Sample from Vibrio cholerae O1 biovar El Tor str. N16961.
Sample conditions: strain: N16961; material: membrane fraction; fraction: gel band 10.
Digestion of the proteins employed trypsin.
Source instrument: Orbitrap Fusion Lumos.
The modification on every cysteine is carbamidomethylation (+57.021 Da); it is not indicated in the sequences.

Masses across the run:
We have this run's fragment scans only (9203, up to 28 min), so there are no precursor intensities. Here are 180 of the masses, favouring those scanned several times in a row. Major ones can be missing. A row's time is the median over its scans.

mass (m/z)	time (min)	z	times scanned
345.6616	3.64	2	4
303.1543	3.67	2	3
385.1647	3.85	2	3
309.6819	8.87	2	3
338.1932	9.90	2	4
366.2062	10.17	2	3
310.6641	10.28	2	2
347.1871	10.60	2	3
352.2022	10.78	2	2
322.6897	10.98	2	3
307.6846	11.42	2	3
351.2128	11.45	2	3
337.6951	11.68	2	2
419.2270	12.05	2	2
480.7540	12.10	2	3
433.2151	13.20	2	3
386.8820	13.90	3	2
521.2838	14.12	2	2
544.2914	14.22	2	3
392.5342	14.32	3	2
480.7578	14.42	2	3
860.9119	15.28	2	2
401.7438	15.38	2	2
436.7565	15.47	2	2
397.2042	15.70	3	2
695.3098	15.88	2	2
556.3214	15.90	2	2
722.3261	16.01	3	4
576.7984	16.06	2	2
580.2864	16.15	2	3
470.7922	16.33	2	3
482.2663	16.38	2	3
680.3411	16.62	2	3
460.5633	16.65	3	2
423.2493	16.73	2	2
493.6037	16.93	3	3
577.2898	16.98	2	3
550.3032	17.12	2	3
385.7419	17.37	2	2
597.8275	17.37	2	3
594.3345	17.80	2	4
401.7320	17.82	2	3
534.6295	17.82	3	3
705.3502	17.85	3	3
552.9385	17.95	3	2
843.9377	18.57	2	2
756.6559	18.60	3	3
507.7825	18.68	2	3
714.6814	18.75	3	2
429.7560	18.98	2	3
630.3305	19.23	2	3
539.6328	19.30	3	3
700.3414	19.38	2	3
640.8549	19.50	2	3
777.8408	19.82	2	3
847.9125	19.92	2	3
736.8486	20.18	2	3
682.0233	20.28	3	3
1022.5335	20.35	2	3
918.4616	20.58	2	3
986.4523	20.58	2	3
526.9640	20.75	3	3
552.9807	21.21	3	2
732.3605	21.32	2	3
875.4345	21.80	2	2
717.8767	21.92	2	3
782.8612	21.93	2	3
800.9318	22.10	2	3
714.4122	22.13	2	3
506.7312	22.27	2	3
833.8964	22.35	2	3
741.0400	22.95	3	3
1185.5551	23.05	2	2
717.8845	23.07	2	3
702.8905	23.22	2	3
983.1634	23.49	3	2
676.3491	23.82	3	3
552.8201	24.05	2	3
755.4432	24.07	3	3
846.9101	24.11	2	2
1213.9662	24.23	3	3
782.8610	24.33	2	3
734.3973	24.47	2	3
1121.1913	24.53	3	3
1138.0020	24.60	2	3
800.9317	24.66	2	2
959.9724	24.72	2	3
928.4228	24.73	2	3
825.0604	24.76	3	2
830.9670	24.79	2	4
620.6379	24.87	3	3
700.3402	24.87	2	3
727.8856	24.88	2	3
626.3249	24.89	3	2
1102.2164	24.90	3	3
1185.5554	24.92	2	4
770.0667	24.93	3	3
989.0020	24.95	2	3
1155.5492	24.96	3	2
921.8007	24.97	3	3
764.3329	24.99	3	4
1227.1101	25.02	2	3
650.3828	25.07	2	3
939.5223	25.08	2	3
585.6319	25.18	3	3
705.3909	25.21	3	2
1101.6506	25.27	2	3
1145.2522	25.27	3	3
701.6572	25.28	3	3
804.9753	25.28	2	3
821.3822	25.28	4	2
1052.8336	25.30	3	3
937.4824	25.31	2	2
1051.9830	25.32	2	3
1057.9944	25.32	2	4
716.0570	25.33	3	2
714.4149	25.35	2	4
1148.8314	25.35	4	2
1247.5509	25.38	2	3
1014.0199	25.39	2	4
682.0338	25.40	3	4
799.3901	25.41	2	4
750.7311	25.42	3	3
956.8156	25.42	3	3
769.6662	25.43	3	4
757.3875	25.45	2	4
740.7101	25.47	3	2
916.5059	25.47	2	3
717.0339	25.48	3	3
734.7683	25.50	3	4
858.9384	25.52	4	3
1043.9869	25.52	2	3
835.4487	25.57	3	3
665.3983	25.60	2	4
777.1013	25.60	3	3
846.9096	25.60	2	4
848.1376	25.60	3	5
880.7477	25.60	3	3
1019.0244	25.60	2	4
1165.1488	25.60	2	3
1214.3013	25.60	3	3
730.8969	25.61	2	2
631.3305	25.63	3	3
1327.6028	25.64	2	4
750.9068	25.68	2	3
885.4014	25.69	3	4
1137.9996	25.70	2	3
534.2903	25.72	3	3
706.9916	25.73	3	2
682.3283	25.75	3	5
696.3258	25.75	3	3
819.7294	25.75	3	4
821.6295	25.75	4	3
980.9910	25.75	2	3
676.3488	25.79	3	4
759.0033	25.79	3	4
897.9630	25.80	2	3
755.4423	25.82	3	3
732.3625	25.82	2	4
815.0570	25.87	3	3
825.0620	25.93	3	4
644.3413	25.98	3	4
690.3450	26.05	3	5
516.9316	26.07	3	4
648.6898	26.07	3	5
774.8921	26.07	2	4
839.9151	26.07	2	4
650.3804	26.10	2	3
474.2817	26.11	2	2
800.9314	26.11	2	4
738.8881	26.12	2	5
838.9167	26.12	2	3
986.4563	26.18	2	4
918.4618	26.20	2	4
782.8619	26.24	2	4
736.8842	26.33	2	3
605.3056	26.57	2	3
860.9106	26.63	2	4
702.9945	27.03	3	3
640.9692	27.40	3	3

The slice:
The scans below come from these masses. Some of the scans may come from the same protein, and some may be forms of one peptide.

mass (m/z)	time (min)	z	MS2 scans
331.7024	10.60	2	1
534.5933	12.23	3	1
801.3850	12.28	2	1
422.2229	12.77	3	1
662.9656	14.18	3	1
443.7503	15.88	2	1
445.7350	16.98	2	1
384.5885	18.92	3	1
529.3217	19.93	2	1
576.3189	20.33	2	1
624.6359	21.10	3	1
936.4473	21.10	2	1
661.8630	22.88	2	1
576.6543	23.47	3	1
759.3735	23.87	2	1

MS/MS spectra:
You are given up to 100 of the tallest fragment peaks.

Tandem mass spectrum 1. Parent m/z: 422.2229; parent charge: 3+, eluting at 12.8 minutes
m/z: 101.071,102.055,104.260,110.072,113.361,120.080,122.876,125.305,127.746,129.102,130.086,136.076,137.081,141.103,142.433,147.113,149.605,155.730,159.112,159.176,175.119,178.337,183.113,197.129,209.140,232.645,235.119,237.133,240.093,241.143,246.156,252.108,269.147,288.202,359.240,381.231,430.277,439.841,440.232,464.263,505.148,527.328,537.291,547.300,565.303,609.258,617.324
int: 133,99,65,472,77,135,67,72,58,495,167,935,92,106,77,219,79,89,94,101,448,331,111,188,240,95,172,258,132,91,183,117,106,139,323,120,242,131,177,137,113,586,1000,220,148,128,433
Peptide candidates:
1) HVLNTYPHQR (near certain, 99%)
From: phosphoenolpyruvate--protein phosphotransferase (VC_0672, Q9KU52)
Annotation:
175.119 y1
440.232 y3
537.291 y4
269.147 y4++
237.133 b2
464.263 b4
565.303 b5
547.300 b5-H2O
209.140 a2
235.119 internal PH
101.071 immonium Q
110.072 immonium H
136.076 immonium Y
137.081 immonium Y M+1

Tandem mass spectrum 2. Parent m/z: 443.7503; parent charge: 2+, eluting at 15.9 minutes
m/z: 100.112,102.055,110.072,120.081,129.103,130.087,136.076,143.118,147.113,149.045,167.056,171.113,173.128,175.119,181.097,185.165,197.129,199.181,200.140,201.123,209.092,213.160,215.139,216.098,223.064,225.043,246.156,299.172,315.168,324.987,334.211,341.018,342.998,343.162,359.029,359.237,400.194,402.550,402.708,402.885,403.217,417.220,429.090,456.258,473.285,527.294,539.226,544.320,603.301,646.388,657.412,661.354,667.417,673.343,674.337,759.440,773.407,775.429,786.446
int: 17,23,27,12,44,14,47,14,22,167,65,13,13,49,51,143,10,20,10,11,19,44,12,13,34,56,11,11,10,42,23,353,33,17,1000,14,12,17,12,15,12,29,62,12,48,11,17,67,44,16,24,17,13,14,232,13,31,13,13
Peptide candidates:
1) LVAWNQR (near certain, 99%)
From: histidine kinase (VC_0303, Q9KV54)
Annotation:
175.119 y1
417.220 y3
603.301 y4
674.337 y5
773.407 y6
213.160 b2
400.194 y3-NH3
185.165 a2

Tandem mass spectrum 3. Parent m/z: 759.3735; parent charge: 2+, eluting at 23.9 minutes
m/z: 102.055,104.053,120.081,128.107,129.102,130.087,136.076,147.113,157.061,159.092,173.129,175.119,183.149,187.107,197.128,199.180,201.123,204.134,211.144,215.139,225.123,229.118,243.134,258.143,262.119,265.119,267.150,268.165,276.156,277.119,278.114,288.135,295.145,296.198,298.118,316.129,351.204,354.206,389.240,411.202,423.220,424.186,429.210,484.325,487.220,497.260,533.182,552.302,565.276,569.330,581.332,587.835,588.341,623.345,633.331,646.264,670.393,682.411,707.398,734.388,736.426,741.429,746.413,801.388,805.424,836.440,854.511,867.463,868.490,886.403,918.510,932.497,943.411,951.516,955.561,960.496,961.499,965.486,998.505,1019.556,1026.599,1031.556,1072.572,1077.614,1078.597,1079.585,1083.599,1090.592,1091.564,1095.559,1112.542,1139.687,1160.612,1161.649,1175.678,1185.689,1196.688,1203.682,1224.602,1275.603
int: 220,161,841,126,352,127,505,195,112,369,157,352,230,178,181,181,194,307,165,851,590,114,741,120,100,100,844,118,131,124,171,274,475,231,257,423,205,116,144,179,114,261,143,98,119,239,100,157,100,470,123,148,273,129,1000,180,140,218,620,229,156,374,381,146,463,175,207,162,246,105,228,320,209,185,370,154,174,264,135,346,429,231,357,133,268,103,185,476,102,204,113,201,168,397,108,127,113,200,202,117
Peptide candidates:
1) EIYNMMLAYIEK (near certain, 99%)
From: phosphoenolpyruvate--protein phosphotransferase (VC_0672, Q9KU52)
Annotation:
147.113 y1
276.156 y2
389.240 y3
552.302 y4
623.345 y5
736.426 y6
867.463 y7
998.505 y8
1112.542 y9
1275.603 y10
243.134 b2
129.102 y1-H2O
130.087 y1-NH3
258.143 y2-H2O
225.123 b2-H2O
102.055 a1
215.139 a2
104.053 immonium M
136.076 immonium Y
Probably mixed in: LKELELIDEIIEEPLGGAHR, 3+, precursor 758.75. Ions: y1 175.119, y5 497.260, y7 707.398, y8 836.440, y9 965.486, b9 1083.599

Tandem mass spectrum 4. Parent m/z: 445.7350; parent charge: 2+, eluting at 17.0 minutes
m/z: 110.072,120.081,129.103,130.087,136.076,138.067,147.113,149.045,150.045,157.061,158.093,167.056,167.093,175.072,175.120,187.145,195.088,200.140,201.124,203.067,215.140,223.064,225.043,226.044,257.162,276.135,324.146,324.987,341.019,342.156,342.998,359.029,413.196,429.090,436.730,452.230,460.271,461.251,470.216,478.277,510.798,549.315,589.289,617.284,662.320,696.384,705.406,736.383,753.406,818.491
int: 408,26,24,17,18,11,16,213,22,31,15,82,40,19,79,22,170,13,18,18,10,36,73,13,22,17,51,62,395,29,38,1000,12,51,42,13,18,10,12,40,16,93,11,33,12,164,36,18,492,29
Peptide candidates:
1) HGFAGFVR (near certain, 99%)
From: phosphoenolpyruvate--protein phosphotransferase (VC_0672, Q9KU52)
Annotation:
175.120 y1
478.277 y4
549.315 y5
696.384 y6
753.406 y7
195.088 b2
342.156 b3
413.196 b4
470.216 b5
617.284 b6
158.093 y1-NH3
257.162 y2-NH3
461.251 y4-NH3
736.383 y7-NH3
324.146 b3-H2O
167.093 a2
589.289 a6
436.730 prec-H2O++
276.135 internal GFA
110.072 immonium H
120.081 immonium F

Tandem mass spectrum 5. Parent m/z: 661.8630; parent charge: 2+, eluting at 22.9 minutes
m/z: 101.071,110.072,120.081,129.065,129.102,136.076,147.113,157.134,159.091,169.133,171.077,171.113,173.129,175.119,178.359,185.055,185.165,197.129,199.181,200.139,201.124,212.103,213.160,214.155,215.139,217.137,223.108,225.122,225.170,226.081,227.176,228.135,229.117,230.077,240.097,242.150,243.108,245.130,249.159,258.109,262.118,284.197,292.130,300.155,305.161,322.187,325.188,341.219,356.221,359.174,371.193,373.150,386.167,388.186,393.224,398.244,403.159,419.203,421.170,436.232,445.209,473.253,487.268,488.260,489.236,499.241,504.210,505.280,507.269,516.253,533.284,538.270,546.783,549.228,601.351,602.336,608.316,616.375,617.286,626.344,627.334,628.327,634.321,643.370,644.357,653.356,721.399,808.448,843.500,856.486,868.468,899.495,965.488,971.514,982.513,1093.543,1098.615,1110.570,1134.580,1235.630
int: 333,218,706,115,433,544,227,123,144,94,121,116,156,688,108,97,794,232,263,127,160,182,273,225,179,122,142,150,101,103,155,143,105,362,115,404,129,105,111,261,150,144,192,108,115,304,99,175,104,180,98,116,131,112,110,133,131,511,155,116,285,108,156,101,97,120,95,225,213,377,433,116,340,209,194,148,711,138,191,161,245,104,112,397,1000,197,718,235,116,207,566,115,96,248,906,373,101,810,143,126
Peptide candidates:
1) VIQNFLTNAFR (near certain, 99%)
From: histidine kinase (VC_0303, Q9KV54)
Annotation:
175.119 y1
322.187 y2
393.224 y3
507.269 y4
608.316 y5
721.399 y6
868.468 y7
982.513 y8
1110.570 y9
213.160 b2
341.219 b3
602.336 b5
305.161 y2-NH3
965.488 y8-NH3
1093.543 y9-NH3
546.783 y9-H2O++
185.165 a2
653.356 prec-NH3++
101.071 immonium Q
120.081 immonium F

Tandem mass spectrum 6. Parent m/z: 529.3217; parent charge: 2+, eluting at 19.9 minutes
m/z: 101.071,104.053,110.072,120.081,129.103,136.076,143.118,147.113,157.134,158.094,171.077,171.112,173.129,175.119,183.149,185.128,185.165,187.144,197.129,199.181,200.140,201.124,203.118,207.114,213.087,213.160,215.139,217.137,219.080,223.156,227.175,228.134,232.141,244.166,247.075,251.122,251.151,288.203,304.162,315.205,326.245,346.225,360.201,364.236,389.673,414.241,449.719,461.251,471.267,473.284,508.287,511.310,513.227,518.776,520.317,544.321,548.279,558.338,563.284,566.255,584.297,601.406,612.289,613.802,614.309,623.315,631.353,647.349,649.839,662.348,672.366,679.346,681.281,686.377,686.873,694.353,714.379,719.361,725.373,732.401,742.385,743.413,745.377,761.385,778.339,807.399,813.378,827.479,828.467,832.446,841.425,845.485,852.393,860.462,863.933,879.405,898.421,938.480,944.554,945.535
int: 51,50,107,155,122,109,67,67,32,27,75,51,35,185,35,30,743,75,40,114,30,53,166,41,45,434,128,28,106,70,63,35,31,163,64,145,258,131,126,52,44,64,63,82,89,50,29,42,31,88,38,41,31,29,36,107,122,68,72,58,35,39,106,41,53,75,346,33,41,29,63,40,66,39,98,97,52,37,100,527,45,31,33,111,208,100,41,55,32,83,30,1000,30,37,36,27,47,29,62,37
Peptide candidates:
1) LVLTSALQGR (near certain, 99%)
From: histidine kinase (VC_0303, Q9KV54)
Annotation:
175.119 y1
232.141 y2
360.201 y3
473.284 y4
544.321 y5
631.353 y6
732.401 y7
845.485 y8
944.554 y9
213.160 b2
326.245 b3
158.094 y1-NH3
827.479 y8-H2O
414.241 y8-H2O++
185.165 a2
520.317 prec-H2O++
157.134 internal AL-CO
185.128 internal AL
187.144 internal LT-CO
197.129 internal LT-H2O
215.139 internal LT
101.071 immonium Q
Probably mixed in: AGSFADVSFR, 2+, precursor 528.76. Ions: y4 508.287, y5 623.315, y6 694.353, y7 841.425

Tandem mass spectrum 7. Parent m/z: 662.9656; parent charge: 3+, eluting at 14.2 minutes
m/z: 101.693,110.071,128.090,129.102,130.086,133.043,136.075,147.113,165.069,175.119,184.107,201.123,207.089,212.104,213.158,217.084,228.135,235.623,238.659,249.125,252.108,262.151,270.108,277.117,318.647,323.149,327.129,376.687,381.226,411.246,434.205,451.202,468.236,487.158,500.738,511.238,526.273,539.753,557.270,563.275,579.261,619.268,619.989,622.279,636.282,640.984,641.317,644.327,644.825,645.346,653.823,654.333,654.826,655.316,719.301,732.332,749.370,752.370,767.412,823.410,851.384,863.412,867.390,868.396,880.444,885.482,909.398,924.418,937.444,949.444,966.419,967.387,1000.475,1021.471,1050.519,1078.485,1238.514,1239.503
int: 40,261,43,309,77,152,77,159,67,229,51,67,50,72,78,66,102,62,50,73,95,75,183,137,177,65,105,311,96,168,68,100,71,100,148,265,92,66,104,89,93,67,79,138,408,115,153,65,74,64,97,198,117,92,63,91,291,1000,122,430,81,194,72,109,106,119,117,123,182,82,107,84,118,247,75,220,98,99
Peptide candidates:
1) HNAQQGLCGPGDPEDHVR (near certain, 99%)
From: histidine kinase (VC_0303, Q9KV54)
Annotation:
175.119 y1
411.246 y3
526.273 y4
655.316 y5
752.370 y6
376.687 y6++
867.390 y7
434.205 y7++
924.418 y8
1021.471 y9
511.238 y9++
1078.485 y10
539.753 y10++
1238.514 y11
868.396 y16++
252.108 b2
323.149 b3
451.202 b4
579.261 b5
636.282 b6
318.647 b6++
749.370 b7
909.398 b8
966.419 b9
619.268 b6-NH3
732.332 b7-NH3
212.104 internal GPG
270.108 internal PGD
327.129 internal GPGD
110.071 immonium H
133.043 immonium C(cam)

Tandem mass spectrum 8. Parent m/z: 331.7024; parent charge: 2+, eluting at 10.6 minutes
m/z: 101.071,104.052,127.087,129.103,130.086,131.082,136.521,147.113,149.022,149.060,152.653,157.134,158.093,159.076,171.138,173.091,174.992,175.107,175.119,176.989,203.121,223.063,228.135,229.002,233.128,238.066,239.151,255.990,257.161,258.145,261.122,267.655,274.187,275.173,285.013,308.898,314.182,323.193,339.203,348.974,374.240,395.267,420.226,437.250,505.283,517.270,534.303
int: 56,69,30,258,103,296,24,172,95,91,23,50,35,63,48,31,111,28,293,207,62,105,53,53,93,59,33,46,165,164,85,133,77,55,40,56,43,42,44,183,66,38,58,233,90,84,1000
Peptide candidates: unassigned

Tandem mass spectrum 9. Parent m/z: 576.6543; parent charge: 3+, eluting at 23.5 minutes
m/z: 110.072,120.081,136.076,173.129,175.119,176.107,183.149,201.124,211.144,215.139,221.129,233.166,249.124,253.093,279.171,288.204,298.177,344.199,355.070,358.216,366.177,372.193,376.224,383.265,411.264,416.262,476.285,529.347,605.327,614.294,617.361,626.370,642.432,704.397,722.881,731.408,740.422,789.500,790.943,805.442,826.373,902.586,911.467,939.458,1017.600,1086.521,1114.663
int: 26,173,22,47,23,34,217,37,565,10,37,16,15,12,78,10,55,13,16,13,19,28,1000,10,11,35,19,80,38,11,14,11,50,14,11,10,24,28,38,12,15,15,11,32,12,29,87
Peptide candidates:
1) FTLDHPDIFIIQLR (near certain, 99%)
From: phosphoenolpyruvate--protein phosphotransferase (VC_0672, Q9KU52)
Annotation:
175.119 y1
288.204 y2
416.262 y3
529.347 y4
642.432 y5
789.500 y6
902.586 y7
1114.663 y9
626.370 y10++
740.422 y12++
790.943 y13++
249.124 b2
614.294 b5
826.373 b7
939.458 b8
1086.521 b9
617.361 y10-H2O++
344.199 b3-H2O
221.129 a2
911.467 a8
366.177 internal LDH
110.072 immonium H
120.081 immonium F

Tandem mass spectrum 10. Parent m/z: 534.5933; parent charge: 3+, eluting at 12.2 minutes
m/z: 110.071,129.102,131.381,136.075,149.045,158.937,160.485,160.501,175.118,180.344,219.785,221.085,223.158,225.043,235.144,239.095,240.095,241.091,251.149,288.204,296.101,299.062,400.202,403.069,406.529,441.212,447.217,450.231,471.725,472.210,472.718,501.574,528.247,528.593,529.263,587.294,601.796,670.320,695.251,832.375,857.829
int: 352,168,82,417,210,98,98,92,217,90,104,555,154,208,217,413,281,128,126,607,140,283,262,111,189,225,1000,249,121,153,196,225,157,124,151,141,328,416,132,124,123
Peptide candidates:
1) VYHLEQGTSHTSSR (very likely, 90%)
From: histidine kinase (VC_0303, Q9KV54)
Annotation:
175.118 y1
450.231 y4
587.294 y5
832.375 y8
601.796 y11++
670.320 y12++
447.217 y12+++
501.574 y13+++
400.202 b3
471.725 y9-H2O++
472.210 y9-NH3++
235.144 a2
528.593 prec-H2O+++
110.071 immonium H
136.075 immonium Y

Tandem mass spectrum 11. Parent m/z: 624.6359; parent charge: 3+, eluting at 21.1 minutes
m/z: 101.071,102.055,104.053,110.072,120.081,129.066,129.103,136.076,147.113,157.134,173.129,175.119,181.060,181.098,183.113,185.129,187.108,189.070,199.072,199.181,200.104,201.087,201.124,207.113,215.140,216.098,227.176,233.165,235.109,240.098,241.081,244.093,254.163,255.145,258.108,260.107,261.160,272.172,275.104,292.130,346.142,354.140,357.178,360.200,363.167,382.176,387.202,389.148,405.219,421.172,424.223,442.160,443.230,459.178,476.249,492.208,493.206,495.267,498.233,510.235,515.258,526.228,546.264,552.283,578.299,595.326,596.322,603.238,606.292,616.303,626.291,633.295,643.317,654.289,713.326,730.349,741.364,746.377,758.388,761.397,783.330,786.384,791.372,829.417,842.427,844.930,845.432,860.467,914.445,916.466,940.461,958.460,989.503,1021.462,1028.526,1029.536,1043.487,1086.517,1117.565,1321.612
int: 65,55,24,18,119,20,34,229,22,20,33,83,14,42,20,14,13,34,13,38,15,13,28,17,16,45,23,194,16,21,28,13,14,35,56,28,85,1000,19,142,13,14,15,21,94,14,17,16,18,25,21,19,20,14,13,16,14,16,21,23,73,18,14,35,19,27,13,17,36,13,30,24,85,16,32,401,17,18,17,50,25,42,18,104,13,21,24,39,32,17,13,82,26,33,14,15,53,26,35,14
Peptide candidates:
1) FIYQAYQEVSQQDPR (near certain, 99%)
From: phosphoenolpyruvate--protein phosphotransferase (VC_0672, Q9KU52)
Annotation:
175.119 y1
272.172 y2
387.202 y3
515.258 y4
643.317 y5
730.349 y6
829.417 y7
958.460 y8
1086.517 y9
261.160 b2
424.223 b3
552.283 b4
786.384 b6
914.445 b7
1043.487 b8
254.163 y2-H2O
255.145 y2-NH3
498.233 y4-NH3
626.291 y5-NH3
713.326 y6-NH3
606.292 b5-NH3
233.165 a2
758.388 a6
187.108 internal VS
200.104 internal QA
207.113 internal AY-CO
216.098 internal SQ
235.109 internal AY
240.098 internal QE-H2O
244.093 internal QD
258.108 internal QE
292.130 internal YQ
357.178 internal QEV
363.167 internal YQA
421.172 internal YQE
476.249 internal IYQA
492.208 internal AYQE
526.228 internal YQAY
101.071 immonium Q
102.055 immonium E
120.081 immonium F
136.076 immonium Y

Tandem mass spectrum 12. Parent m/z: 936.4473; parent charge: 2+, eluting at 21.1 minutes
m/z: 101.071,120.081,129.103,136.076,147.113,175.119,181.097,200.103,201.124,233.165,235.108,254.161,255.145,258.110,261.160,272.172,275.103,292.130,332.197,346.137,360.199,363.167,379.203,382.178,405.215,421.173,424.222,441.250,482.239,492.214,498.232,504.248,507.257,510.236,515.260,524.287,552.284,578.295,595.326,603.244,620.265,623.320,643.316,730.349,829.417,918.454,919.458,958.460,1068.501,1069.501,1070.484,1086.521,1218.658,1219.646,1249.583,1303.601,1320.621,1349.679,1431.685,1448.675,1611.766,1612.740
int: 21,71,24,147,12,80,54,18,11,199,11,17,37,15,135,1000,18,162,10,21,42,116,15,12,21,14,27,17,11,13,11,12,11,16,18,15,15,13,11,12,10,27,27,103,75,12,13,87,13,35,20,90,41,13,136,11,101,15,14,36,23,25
Same neutral mass as scan 11, in a different charge state and at about the same time. The peaks in common include that scan's y1, y2, y4, y5, y6, y7, y8 and y9.
Peptide candidates:
1) FIYQAYQEVSQQDPR (near certain, 99%)
From: phosphoenolpyruvate--protein phosphotransferase (VC_0672, Q9KU52)
Annotation:
175.119 y1
272.172 y2
515.260 y4
643.316 y5
730.349 y6
829.417 y7
958.460 y8
1086.521 y9
1249.583 y10
1320.621 y11
1448.675 y12
261.160 b2
424.222 b3
552.284 b4
623.320 b5
254.161 y2-H2O
255.145 y2-NH3
498.232 y4-NH3
1068.501 y9-H2O
1069.501 y9-NH3
1303.601 y11-NH3
233.165 a2
524.287 a4
595.326 a5
200.103 internal QA
235.108 internal AY
258.110 internal QE
292.130 internal YQ
363.167 internal YQA
405.215 internal IYQ
421.173 internal YQE
101.071 immonium Q
120.081 immonium F
136.076 immonium Y

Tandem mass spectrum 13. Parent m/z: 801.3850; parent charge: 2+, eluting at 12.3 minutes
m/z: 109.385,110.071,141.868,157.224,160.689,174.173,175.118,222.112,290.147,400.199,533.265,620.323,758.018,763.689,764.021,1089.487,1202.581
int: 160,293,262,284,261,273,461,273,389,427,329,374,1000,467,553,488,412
Peptide candidates:
1) VYHLEQGTSHTSSR (toss-up, 60%)
2) something unlisted (toss-up, 40%)
From: histidine kinase (VC_0303, Q9KV54), if the peptide is right
Annotation:
175.118 y1
1089.487 y10
1202.581 y11
400.199 b3
110.071 immonium H

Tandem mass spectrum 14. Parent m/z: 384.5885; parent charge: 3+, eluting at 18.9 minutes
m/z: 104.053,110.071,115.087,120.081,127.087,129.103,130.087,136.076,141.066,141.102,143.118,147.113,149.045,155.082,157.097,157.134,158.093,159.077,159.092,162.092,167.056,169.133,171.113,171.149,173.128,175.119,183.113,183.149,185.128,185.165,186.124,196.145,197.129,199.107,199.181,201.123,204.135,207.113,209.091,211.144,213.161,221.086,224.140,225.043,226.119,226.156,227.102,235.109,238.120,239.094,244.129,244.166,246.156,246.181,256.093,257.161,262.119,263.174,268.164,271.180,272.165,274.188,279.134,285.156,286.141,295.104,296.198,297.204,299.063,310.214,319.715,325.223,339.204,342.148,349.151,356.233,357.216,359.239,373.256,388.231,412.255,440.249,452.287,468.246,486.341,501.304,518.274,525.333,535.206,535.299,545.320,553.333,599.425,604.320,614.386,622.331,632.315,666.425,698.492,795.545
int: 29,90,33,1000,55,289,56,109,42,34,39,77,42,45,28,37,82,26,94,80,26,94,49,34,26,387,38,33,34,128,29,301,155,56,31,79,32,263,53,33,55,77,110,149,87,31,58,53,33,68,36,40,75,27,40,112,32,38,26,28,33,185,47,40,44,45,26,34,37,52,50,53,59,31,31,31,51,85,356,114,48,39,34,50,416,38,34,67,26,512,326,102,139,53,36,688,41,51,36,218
Peptide candidates:
1) IDKPVILVVR (near certain, 99%)
From: phosphoenolpyruvate--protein phosphotransferase (VC_0672, Q9KU52)
Annotation:
175.119 y1
274.188 y2
373.256 y3
486.341 y4
599.425 y5
698.492 y6
795.545 y7
357.216 b3
553.333 b5
666.425 b6
158.093 y1-NH3
257.161 y2-NH3
356.233 y3-NH3
339.204 b3-H2O
268.164 b5-H2O++
201.123 a2
310.214 internal PVI
325.223 internal KPV
440.249 internal DKPV

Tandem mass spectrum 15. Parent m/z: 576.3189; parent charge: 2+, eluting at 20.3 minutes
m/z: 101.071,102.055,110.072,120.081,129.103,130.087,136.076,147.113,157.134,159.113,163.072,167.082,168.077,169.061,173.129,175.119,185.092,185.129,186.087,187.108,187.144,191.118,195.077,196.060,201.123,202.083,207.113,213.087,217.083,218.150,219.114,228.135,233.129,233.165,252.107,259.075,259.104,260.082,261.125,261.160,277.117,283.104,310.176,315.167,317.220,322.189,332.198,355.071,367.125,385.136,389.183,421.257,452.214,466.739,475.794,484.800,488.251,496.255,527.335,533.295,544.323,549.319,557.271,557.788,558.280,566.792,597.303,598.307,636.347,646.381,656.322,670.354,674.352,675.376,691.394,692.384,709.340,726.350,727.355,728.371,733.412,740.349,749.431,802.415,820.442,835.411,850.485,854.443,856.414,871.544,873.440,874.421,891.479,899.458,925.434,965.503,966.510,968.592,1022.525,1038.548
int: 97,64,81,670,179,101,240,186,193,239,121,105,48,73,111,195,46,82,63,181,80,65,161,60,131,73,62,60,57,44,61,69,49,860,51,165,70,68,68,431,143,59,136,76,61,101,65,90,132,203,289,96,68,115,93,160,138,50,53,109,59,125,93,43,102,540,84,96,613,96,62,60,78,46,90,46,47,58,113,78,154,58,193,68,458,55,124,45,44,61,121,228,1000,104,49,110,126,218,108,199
Peptide candidates:
1) LFASSLSEVAK (near certain, 99%)
From: histidine kinase (VC_0303, Q9KV54)
Annotation:
147.113 y1
218.150 y2
317.220 y3
533.295 y5
646.381 y6
733.412 y7
820.442 y8
891.479 y9
1038.548 y10
261.160 b2
332.198 b3
129.103 y1-H2O
130.087 y1-NH3
201.123 y2-NH3
488.251 b5-H2O
233.165 a2
102.055 immonium E
120.081 immonium F

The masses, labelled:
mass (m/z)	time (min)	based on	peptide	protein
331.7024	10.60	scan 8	no label	-
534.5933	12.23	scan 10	VYHLEQGTSHTSSR	histidine kinase (Q9KV54)
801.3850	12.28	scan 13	VYHLEQGTSHTSSR (uncertain)	histidine kinase (Q9KV54), if the peptide is right
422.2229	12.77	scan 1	HVLNTYPHQR	phosphoenolpyruvate--protein phosphotransferase (Q9KU52)
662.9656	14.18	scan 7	HNAQQGLCGPGDPEDHVR	histidine kinase (Q9KV54)
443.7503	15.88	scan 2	LVAWNQR	histidine kinase (Q9KV54)
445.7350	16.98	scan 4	HGFAGFVR	phosphoenolpyruvate--protein phosphotransferase (Q9KU52)
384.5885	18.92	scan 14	IDKPVILVVR	phosphoenolpyruvate--protein phosphotransferase (Q9KU52)
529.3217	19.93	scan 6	LVLTSALQGR	histidine kinase (Q9KV54)
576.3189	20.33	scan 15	LFASSLSEVAK	histidine kinase (Q9KV54)
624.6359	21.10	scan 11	FIYQAYQEVSQQDPR	phosphoenolpyruvate--protein phosphotransferase (Q9KU52)
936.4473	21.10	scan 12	FIYQAYQEVSQQDPR	phosphoenolpyruvate--protein phosphotransferase (Q9KU52)
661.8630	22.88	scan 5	VIQNFLTNAFR	histidine kinase (Q9KV54)
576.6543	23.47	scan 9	FTLDHPDIFIIQLR	phosphoenolpyruvate--protein phosphotransferase (Q9KU52)
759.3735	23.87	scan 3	EIYNMMLAYIEK	phosphoenolpyruvate--protein phosphotransferase (Q9KU52)

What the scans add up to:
- Scans 1, 3, 4, 9, 11, 12 and 14: 6 peptides of phosphoenolpyruvate--protein phosphotransferase (VC_0672, Q9KU52). These scans cover residues 319-328, 485-494, 527-540, 571-585 and 725-744 of its 748 residues.
- Scans 2, 5, 6, 7, 10 and 15: 6 peptides of histidine kinase (VC_0303, Q9KV54). These scans cover residues 596-605, 650-656, 680-697, 700-713, 809-819 and 905-915 of its 1147 residues. Scan 13 may belong here too.